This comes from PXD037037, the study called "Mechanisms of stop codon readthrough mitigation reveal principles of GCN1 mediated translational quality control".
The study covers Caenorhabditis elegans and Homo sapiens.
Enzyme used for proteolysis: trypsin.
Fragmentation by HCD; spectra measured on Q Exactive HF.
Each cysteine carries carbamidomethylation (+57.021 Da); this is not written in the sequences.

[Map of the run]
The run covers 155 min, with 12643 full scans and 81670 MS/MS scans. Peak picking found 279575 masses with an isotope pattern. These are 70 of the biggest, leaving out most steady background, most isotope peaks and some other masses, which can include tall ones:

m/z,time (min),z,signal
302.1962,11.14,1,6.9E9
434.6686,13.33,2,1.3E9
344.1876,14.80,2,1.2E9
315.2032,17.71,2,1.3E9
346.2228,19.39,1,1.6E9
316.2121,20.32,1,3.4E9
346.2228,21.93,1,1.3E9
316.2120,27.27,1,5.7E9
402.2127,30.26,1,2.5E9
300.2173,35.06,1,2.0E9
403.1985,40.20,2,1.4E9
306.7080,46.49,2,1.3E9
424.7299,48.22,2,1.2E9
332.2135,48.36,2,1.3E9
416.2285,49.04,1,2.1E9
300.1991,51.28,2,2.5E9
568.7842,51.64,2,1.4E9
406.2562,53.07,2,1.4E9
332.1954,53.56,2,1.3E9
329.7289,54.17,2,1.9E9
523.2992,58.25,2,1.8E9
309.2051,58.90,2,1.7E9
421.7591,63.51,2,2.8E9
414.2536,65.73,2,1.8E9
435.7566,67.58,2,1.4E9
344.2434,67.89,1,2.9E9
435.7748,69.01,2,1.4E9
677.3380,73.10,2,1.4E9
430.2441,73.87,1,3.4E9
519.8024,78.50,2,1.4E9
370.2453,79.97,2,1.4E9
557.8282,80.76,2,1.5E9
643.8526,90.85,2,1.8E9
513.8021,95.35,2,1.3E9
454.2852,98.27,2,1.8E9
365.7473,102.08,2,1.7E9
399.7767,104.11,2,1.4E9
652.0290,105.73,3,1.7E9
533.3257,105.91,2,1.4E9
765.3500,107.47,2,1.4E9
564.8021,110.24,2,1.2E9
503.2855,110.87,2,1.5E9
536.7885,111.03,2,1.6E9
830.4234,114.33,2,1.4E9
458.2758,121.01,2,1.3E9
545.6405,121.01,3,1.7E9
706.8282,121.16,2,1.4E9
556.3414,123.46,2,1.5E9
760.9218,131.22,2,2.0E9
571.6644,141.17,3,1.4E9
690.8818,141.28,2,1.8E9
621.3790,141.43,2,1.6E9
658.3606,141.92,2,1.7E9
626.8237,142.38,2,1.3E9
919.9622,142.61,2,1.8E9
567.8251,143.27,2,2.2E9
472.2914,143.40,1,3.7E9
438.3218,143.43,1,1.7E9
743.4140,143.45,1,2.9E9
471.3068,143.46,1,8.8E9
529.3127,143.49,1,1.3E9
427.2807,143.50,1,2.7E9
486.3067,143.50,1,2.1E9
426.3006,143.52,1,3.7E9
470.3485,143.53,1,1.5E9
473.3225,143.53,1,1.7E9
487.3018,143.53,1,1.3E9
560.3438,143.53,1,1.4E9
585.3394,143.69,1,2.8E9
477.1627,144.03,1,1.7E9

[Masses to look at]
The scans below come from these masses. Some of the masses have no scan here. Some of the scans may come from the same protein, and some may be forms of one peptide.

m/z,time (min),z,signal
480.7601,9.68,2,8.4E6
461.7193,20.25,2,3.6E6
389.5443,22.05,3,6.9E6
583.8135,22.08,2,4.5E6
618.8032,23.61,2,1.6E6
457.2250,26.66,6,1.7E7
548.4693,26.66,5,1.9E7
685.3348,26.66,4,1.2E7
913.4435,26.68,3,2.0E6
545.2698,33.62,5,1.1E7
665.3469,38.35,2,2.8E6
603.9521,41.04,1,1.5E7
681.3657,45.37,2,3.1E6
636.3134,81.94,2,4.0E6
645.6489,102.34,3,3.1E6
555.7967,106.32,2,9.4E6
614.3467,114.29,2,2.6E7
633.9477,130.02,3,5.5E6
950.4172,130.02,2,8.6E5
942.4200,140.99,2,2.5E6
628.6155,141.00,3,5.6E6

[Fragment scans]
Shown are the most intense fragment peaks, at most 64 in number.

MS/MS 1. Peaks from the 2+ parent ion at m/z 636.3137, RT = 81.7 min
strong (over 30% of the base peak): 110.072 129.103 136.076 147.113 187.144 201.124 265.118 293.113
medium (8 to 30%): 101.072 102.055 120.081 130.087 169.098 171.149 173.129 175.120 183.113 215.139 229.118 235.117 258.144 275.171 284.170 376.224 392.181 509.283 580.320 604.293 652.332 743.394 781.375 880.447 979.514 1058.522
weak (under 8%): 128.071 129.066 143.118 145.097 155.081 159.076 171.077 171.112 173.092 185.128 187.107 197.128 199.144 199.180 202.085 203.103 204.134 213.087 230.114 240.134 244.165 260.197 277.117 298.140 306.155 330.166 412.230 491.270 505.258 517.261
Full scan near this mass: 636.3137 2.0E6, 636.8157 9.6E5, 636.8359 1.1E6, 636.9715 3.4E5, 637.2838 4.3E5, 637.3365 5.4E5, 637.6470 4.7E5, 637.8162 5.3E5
Matched peaks: 101.07 is Q immonium, 102.06 is E immonium, 120.08 is F immonium, 129.10 is y(1)-H2O, 130.09 is y(1)-NH3, 136.08 is Y immonium, 147.11 is y(1), 171.15 is int. VV-CO, 199.14 is int. VV, 201.12 is int. EV-CO, 229.12 is int. EV, 230.11 is int. TQ, 258.14 is y(2)-NH3, 265.12 is a(2), 275.17 is y(2), 277.12 is int. EF, 293.11 is b(2), 376.22 is y(3), 392.18 is b(3), 505.26 is y(4), 652.33 is y(5), 781.38 is y(6), 880.45 is y(7), 979.51 is y(8)
Candidate sequences:
- YEVVEFETQK, almost certain

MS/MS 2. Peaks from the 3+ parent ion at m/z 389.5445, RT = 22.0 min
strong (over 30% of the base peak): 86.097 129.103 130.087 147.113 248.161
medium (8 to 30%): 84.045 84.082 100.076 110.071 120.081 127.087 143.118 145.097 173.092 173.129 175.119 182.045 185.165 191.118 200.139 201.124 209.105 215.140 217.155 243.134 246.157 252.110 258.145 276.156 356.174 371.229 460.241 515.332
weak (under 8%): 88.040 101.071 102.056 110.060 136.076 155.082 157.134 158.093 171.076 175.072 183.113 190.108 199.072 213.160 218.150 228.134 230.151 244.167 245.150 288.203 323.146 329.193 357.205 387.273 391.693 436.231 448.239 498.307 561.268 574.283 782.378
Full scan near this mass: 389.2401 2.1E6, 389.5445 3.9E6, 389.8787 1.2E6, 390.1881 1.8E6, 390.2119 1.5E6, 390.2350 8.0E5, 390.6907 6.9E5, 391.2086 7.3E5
Matched peaks: 84.08 is K-NH3 immonium, 86.10 is L/I immonium, 88.04 is D immonium, 110.07 is H immonium, 129.10 is y(1)-H2O, 130.09 is y(1)-NH3, 145.10 is a(2), 147.11 is y(1), 155.08 is b(2)-H2O, 173.09 is b(2), 230.15 is y(2)-H2O, 244.17 is a(3), 248.16 is y(2), 323.15 is int. AHN, 356.17 is y(6) 2+, 391.69 is y(7) 2+, 436.23 is int. IAHN, 448.24 is y(8) 2+, 460.24 is y(4), 574.28 is y(5), 782.38 is y(7)
Candidate sequences:
- ATVIAHNPDTK, almost certain

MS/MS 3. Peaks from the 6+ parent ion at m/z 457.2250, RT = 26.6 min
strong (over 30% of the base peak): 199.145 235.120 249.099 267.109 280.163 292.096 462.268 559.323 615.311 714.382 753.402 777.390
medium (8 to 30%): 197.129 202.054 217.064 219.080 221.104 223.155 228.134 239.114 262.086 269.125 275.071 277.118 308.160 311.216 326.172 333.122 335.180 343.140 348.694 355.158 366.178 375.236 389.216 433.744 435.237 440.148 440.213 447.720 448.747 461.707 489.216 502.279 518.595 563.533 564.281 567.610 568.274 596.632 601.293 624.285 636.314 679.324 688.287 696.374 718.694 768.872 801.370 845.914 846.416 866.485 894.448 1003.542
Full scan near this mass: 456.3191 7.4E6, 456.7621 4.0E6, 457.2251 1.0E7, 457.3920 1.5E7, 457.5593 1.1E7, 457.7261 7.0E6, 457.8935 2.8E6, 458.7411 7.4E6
Matched peaks: 197.13 is int. PV, 219.08 is int. AM(ox), 228.13 is b(3), 235.12 is int. HP, 239.11 is int. EH-CO, 249.10 is int. EH-H2O, 262.09 is int. M(ox)N, 267.11 is int. EH, 280.16 is y(5) 2+, 308.16 is int. PVE-H2O, 326.17 is int. PVE, 333.12 is int. AM(ox)N, 348.69 is y(6) 2+, 366.18 is int. VEH, 375.24 is y(3), 433.74 is y(8) 2+, 440.21 is int. NPVE, 447.72 is y(25) 6+, 462.27 is y(4), 489.22 is b(5), 502.28 is y(9) 2+, 518.60 is y(15) 3+, 559.32 is y(5), 564.28 is y(16) 3+, 596.63 is y(17) 3+, 696.37 is y(6), 753.40 is y(7), 768.87 is y(15)-NH3 2+, 777.39 is y(15) 2+, 845.91 is y(16) 2+, 846.42 is y(16) 2+ 13C, 866.49 is y(8), 894.45 is y(17) 2+, 1003.54 is y(9)
Candidate sequences:
- GVAM(ox)NPVEHPHGGGNHQHIGHPSTVR, highly likely

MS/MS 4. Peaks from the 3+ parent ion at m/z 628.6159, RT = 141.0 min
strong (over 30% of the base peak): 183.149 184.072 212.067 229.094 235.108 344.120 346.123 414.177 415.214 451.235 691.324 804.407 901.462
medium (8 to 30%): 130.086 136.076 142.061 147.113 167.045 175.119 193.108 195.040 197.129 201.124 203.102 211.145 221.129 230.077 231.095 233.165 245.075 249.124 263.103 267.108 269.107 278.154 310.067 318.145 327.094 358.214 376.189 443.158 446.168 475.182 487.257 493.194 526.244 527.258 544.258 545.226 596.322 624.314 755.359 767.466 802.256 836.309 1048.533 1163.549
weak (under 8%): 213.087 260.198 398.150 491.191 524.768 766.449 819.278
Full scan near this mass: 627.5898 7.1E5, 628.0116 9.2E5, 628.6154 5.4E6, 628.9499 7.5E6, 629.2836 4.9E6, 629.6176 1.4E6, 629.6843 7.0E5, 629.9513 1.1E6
Matched peaks: 130.09 is y(1)-NH3, 147.11 is y(1), 183.15 is int. PI-CO, 211.15 is int. PI, 212.07 is b(2)-NH3, 221.13 is int. FT-CO, 229.09 is b(2), 230.08 is int. ND, 235.11 is int. DF-CO, 249.12 is int. FT, 263.10 is int. DF, 267.11 is int. EH, 269.11 is int. HM, 278.15 is y(2), 327.09 is b(3)-NH3, 344.12 is b(3), 346.12 is int. TED, 358.21 is int. FPI, 398.15 is int. EHM, 414.18 is int. FEH, 415.21 is y(3), 451.24 is y(7) 2+, 487.26 is int. PIFE, 491.19 is b(4), 493.19 is int. DFTE, 524.77 is y(8) 2+, 526.24 is y(4)-H2O, 544.26 is y(4), 624.31 is int. PIFEH, 691.32 is y(5), 755.36 is int. PIFEHM, 804.41 is y(6), 819.28 is b(7)-NH3, 836.31 is b(7), 901.46 is y(7), 1048.53 is y(8), 1163.55 is y(9)
Candidate sequences:
- NNDFTEDFPIFEHMK, almost certain

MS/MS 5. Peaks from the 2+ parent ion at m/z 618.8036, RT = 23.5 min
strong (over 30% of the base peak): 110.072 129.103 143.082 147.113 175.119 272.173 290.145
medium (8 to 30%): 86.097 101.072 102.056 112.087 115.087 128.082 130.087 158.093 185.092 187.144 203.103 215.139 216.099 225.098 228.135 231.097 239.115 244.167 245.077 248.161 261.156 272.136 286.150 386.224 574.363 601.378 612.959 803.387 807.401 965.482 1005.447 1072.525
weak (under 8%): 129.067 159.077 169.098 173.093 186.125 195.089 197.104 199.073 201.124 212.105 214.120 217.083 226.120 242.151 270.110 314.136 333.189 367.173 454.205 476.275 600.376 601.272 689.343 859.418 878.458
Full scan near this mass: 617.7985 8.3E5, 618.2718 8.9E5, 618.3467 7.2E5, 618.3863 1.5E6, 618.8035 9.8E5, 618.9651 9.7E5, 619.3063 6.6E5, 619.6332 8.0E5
Matched peaks: 102.06 is E immonium, 115.09 is a(2), 129.10 is y(1)-H2O, 130.09 is y(1)-NH3, 143.08 is b(2), 147.11 is y(1), 476.28 is y(4), 689.34 is y(6)-NH3, 807.40 is y(7), 878.46 is y(8), 965.48 is y(9)
Candidate sequences:
- AAESATTETVEK, almost certain

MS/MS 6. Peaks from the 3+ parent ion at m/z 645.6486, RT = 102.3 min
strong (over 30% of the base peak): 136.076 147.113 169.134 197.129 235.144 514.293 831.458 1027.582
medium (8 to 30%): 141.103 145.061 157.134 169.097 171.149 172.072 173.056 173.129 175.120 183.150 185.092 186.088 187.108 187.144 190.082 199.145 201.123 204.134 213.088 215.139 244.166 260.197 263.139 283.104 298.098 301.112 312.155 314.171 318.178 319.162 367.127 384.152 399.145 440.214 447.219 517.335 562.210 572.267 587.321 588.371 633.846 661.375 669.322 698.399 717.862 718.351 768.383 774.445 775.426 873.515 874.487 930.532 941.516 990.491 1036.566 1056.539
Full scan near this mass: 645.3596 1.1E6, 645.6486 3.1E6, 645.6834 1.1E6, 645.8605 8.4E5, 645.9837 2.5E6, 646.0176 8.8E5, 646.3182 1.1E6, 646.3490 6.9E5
Matched peaks: 136.08 is Y immonium, 145.06 is a(2), 147.11 is y(1), 173.06 is b(2), 187.11 is y(2)-NH3, 204.13 is y(2), 283.10 is b(3)-H2O, 301.11 is b(3), 318.18 is y(3), 384.15 is b(4)-H2O, 399.15 is int. TCH, 447.22 is y(4), 562.21 is int. TCHY, 587.32 is y(10) 2+, 717.86 is y(12) 2+, 774.45 is y(7), 873.52 is y(8), 1036.57 is y(9)
Candidate sequences:
- N(deam)GQTVTCHYVLTLENGK, highly likely
- NGQ(deam)TVTCHYVLTLENGK, less likely

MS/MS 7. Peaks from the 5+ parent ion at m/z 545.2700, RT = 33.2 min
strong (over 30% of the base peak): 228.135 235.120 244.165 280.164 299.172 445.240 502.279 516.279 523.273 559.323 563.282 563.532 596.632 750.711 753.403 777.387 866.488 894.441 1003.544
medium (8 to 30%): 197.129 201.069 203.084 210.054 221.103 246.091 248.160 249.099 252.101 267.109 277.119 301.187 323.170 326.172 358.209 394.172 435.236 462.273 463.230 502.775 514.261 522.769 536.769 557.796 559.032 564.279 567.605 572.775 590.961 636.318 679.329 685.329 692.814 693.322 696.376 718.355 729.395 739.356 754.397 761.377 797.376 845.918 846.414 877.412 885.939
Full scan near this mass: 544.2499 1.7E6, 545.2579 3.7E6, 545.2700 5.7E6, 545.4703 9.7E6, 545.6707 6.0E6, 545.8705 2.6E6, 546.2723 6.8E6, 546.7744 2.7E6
Relative to scan 3, this peptide measures about 15.99 Da lighter. The peaks in common include scan 3's y(8), y(9), y(9) 2+, y(15) 2+, y(16) 2+, y(16) 3+, y(17) 2+ and y(17) 3+.
Matched peaks: 197.13 is int. PV, 203.08 is int. AM, 228.14 is b(3), 235.12 is int. HP, 246.09 is int. MN, 249.10 is int. EH-H2O, 267.11 is int. EH, 280.16 is y(5) 2+, 326.17 is int. PVE, 358.21 is y(3)-NH3, 445.24 is y(4)-NH3, 462.27 is y(4), 463.23 is int. PVEH, 502.28 is y(9) 2+, 557.80 is y(10)-NH3 2+, 559.32 is y(5), 564.28 is y(16) 3+, 596.63 is y(17) 3+, 685.33 is y(19) 3+, 696.38 is y(6), 718.36 is y(20) 3+, 750.71 is y(21) 3+, 753.40 is y(7), 777.39 is y(15) 2+, 845.92 is y(16) 2+, 846.41 is y(16) 2+ 13C, 866.49 is y(8), 885.94 is y(17)-NH3 2+, 894.44 is y(17) 2+, 1003.54 is y(9)
Candidate sequences:
- GVAMNPVEHPHGGGNHQHIGHPSTVR, almost certain

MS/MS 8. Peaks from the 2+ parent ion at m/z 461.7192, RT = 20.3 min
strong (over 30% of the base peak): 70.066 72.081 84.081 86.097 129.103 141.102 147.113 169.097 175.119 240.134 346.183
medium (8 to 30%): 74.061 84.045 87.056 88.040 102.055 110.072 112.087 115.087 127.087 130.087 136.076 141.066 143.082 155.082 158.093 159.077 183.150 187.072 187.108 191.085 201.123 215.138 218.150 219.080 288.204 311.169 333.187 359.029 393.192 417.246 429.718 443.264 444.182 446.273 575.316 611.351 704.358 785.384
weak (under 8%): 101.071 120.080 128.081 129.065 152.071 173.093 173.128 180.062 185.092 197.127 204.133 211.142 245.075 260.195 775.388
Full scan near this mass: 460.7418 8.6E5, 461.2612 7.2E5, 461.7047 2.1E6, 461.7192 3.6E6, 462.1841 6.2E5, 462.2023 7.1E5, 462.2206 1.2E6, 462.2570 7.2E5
Matched peaks: 84.05 is E-H2O immonium, 86.10 is L/I immonium, 102.06 is E immonium, 112.09 is R-NH3 immonium, 155.08 is b(2)-CH4SO, 158.09 is y(1)-NH3, 175.12 is y(1), 191.09 is a(2), 219.08 is b(2), 333.19 is y(3), 429.72 is precursor-CH4SO 2+, 446.27 is y(4), 575.32 is y(5), 704.36 is y(6), 775.39 is y(7)
Candidate sequences:
- M(ox)AEELASR, almost certain

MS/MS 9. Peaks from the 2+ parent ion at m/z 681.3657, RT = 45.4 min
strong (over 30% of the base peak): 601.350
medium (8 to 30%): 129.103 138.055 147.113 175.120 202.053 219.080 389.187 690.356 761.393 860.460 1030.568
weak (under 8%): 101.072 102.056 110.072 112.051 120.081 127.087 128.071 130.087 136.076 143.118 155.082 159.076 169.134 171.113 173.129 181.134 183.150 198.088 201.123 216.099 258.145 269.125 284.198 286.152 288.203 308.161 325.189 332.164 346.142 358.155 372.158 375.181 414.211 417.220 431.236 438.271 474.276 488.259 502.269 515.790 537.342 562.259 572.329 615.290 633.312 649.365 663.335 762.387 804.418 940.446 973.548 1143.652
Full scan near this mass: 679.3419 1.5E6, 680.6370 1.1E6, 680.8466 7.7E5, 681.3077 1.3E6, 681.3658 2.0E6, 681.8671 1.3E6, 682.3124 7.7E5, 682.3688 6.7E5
Matched peaks: 129.10 is y(1)-H2O, 130.09 is y(1)-NH3, 147.11 is y(1), 155.08 is b(2)-CH4SO, 219.08 is b(2), 284.20 is int. IGL, 325.19 is b(4)-CH4SO, 332.16 is b(3), 389.19 is b(4), 431.24 is int. M(ox)IGL, 438.27 is b(5)-CH4SO, 474.28 is a(5), 502.27 is b(5), 515.79 is y(11) 2+, 537.34 is b(6)-CH4SO, 572.33 is y(12) 2+, 649.37 is precursor-CH4SO 2+, 690.36 is y(7), 761.39 is y(8), 860.46 is y(9), 973.55 is y(10), 1030.57 is y(11), 1143.65 is y(12)
Candidate sequences:
- AM(ox)IGLVAGGGRTDK, almost certain

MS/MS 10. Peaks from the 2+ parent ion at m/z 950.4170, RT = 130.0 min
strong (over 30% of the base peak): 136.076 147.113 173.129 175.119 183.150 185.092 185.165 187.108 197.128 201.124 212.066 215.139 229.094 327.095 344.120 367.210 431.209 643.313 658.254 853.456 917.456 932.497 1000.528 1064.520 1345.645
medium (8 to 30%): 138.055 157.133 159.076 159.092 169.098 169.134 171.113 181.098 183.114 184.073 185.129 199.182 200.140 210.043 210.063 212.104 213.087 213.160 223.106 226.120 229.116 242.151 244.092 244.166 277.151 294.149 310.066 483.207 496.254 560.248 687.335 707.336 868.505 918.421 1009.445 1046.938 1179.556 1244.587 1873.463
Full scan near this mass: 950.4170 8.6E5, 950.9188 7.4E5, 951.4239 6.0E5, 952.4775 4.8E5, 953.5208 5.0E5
Relative to scan 4, the neutral mass is about 15.99 Da heavier. Recurring here: that scan's b(2), b(3) and y(1). Shifted by that mass: that scan's y(2) to 294.15, y(3) to 431.21, y(4) to 560.25, y(7) to 917.46, y(8) to 1064.52.
Matched peaks: 147.11 is y(1), 212.07 is b(2)-NH3, 229.09 is b(2), 294.15 is y(2), 327.10 is b(3)-NH3, 344.12 is b(3), 367.21 is y(3)-CH4SO, 431.21 is y(3), 496.25 is y(4)-CH4SO, 560.25 is y(4), 853.46 is y(7)-CH4SO, 917.46 is y(7), 918.42 is precursor-CH4SO 2+, 1000.53 is y(8)-CH4SO, 1064.52 is y(8), 1179.56 is y(9), 1345.65 is y(11)-CH4SO
Candidate sequences:
- NNDFTEDFPIFEHM(ox)K, almost certain

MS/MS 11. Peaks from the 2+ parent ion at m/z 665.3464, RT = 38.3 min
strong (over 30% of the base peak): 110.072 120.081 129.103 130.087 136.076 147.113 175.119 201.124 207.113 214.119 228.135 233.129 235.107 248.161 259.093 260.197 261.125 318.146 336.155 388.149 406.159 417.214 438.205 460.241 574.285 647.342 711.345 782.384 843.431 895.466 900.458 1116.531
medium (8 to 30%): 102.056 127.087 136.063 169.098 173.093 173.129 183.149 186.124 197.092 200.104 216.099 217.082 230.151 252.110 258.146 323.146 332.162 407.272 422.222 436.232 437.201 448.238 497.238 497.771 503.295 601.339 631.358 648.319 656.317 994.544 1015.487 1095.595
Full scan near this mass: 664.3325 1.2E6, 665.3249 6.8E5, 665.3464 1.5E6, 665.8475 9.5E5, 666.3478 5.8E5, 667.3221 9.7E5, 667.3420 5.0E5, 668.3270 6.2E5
Against scan 2, the neutral mass is about 163.07 Da heavier. Recurring here: scan 2's y(1), y(2), y(4), y(5), y(7) and y(8) 2+. Moved by the same mass: scan 2's b(2) to 336.16 (b(3) here).
Matched peaks: 110.07 is H immonium, 129.10 is y(1)-H2O, 130.09 is y(1)-NH3, 136.08 is Y immonium, 147.11 is y(1), 173.09 is int. AT, 173.13 is int. TV-CO, 201.12 is int. TV, 207.11 is a(2), 217.08 is int. DT, 230.15 is y(2)-H2O, 235.11 is b(2), 248.16 is y(2), 252.11 is int. HN, 318.15 is b(3)-H2O, 323.15 is int. AHN, 336.16 is b(3), 417.21 is b(4)-H2O, 436.23 is int. IAHN, 448.24 is y(8) 2+, 460.24 is y(4), 497.77 is y(9) 2+, 574.29 is y(5), 601.34 is b(6)-H2O, 711.35 is y(6), 782.38 is y(7), 895.47 is y(8), 994.54 is y(9), 1095.60 is y(10)
Candidate sequences:
- YATVIAHNPDTK, almost certain

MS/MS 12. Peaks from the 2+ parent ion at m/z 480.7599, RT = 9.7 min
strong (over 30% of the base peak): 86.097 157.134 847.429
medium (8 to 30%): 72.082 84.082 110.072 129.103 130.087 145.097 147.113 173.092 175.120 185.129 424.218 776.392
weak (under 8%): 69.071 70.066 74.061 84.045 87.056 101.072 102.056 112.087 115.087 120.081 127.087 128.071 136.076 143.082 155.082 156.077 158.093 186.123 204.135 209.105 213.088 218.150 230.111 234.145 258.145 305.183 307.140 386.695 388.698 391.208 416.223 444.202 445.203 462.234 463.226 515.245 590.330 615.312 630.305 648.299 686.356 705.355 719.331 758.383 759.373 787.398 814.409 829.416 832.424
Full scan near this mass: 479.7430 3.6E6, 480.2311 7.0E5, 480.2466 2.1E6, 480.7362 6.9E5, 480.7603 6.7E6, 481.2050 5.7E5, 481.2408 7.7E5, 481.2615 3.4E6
Matched peaks: 74.06 is T immonium, 84.05 is E-H2O immonium, 84.08 is K-NH3 immonium, 86.10 is L/I immonium, 102.06 is E immonium, 112.09 is R-NH3 immonium, 115.09 is int. AA-CO, 129.10 is y(1)-H2O, 130.09 is y(1)-NH3, 143.08 is int. AA, 147.11 is y(1), 157.13 is a(2), 185.13 is b(2), 186.12 is y(2)-H2O, 204.14 is y(2), 209.11 is y(4)-NH3 2+, 305.18 is y(3), 388.70 is y(7) 2+, 424.22 is y(8) 2+, 590.33 is y(5), 705.36 is y(6), 758.38 is y(7)-H2O, 776.39 is y(7), 814.41 is b(8), 829.42 is y(8)-H2O, 847.43 is y(8)
Candidate sequences:
- IAADRETGK, almost certain

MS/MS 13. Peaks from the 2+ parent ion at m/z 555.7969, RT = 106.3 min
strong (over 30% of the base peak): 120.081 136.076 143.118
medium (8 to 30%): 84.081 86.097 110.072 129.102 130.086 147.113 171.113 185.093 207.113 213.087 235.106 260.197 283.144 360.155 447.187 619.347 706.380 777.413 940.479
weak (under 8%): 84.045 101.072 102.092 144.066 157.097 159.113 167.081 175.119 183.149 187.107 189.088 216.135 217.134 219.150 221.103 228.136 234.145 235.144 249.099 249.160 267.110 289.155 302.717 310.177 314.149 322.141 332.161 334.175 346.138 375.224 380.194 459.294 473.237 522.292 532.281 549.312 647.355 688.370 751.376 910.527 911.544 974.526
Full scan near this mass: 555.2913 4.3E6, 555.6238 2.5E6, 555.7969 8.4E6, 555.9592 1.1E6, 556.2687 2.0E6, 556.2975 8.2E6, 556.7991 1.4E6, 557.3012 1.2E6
Matched peaks: 84.08 is K-NH3 immonium, 86.10 is L/I immonium, 120.08 is F immonium, 129.10 is y(1)-H2O, 130.09 is y(1)-NH3, 136.08 is Y immonium, 143.12 is a(2), 147.11 is y(1), 157.10 is int. SP-CO, 167.08 is int. SP-H2O, 171.11 is b(2), 185.09 is int. SP, 207.11 is int. YA-CO, 235.11 is int. YA, 260.20 is y(2), 310.18 is y(5) 2+, 314.15 is int. SPF-H2O, 322.14 is int. YAS, 332.16 is int. SPF, 334.18 is b(3), 360.16 is int. PFD, 375.22 is y(3), 447.19 is int. SPFD, 473.24 is int. PFDL, 522.29 is y(4), 619.35 is y(5), 688.37 is y(6)-H2O, 706.38 is y(6), 777.41 is y(7), 940.48 is y(8)
Candidate sequences:
- AVYASPFDLK, almost certain

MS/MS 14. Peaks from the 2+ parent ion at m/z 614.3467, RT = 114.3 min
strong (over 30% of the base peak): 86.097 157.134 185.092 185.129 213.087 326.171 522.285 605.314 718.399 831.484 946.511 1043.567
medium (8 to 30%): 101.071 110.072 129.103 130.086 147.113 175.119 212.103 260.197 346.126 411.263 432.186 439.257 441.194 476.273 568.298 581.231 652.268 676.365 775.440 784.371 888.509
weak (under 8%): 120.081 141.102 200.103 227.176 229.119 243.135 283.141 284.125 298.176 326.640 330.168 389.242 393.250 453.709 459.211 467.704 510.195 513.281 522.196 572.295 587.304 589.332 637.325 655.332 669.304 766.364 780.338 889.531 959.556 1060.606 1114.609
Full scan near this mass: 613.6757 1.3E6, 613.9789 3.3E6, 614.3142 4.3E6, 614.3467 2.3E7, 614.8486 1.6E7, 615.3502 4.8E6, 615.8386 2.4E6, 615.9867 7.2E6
Matched peaks: 86.10 is L/I immonium, 129.10 is y(1)-H2O, 130.09 is y(1)-NH3, 147.11 is y(1), 157.13 is a(2), 185.09 is int. PD-CO, 185.13 is b(2), 213.09 is int. PD, 227.18 is int. LI, 229.12 is int. DL, 243.14 is int. IE, 260.20 is y(2), 284.13 is int. APD, 326.17 is int. PDL, 330.17 is int. IES, 346.13 is int. ESE, 389.24 is y(3), 439.26 is int. PDLI, 459.21 is int. IESE, 476.27 is y(4), 513.28 is y(9)-H2O 2+, 522.29 is y(9) 2+, 568.30 is int. PDLIE, 587.30 is y(5)-H2O, 605.31 is y(5), 655.33 is int. PDLIES, 718.40 is y(6), 831.48 is y(7), 946.51 is y(8), 1043.57 is y(9), 1114.61 is y(10)
Candidate sequences:
- IAPDLIESELK, almost certain
Probably mixed in: HADDAAAQTALVSSVLDR, 3+, precursor 613.98. Ions: 175.12 is y(1), 510.20 is b(5), 581.23 is b(6), 589.33 is y(5), 652.27 is b(7), 676.37 is y(6), 959.56 is y(9), 1060.61 is y(10)

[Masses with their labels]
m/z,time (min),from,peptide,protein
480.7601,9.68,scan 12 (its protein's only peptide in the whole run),IAADRETGK,cap-2 (rests on one peptide)
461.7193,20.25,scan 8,M(ox)AEELASR,mrpl-9
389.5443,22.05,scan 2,ATVIAHNPDTK,rpl-8
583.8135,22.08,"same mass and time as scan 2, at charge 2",ATVIAHNPDTK,rpl-8
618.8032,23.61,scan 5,AAESATTETVEK,casc-3
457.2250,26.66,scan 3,GVAM(ox)NPVEHPHGGGNHQHIGHPSTVR,rpl-8
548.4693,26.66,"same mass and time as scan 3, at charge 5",GVAM(ox)NPVEHPHGGGNHQHIGHPSTVR,rpl-8
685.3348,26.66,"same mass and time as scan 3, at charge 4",GVAM(ox)NPVEHPHGGGNHQHIGHPSTVR,rpl-8
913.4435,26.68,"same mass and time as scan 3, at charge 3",GVAM(ox)NPVEHPHGGGNHQHIGHPSTVR,rpl-8
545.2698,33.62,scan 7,GVAMNPVEHPHGGGNHQHIGHPSTVR,rpl-8
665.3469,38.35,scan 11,YATVIAHNPDTK,rpl-8
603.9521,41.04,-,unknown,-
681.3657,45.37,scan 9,AM(ox)IGLVAGGGRTDK,rpl-8
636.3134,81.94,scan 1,YEVVEFETQK,mrpl-9
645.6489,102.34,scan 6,N(deam)GQTVTCHYVLTLENGK (site uncertain),FKBP-2
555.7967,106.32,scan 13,AVYASPFDLK,mrpl-9
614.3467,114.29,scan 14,IAPDLIESELK,dhod-1
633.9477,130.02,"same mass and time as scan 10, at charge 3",NNDFTEDFPIFEHM(ox)K,mrpl-9
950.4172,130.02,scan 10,NNDFTEDFPIFEHM(ox)K,mrpl-9
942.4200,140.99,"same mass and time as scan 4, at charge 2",NNDFTEDFPIFEHMK,mrpl-9
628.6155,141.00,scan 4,NNDFTEDFPIFEHMK,mrpl-9

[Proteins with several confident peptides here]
- Scans 1, 4, 8, 10 and 13: 4 peptides of Large ribosomal subunit protein bL9m (mrpl-9, Q95X39). These scans cover residues 52-61, 101-110, 119-126 and 254-268 of its 276 residues.
- Scans 2, 3, 7, 9 and 11: 4 peptides of Large ribosomal subunit protein uL2 (rpl-8, Q9XVF7). These scans cover residues 133-144, 164-177 and 201-226 of its 260 residues.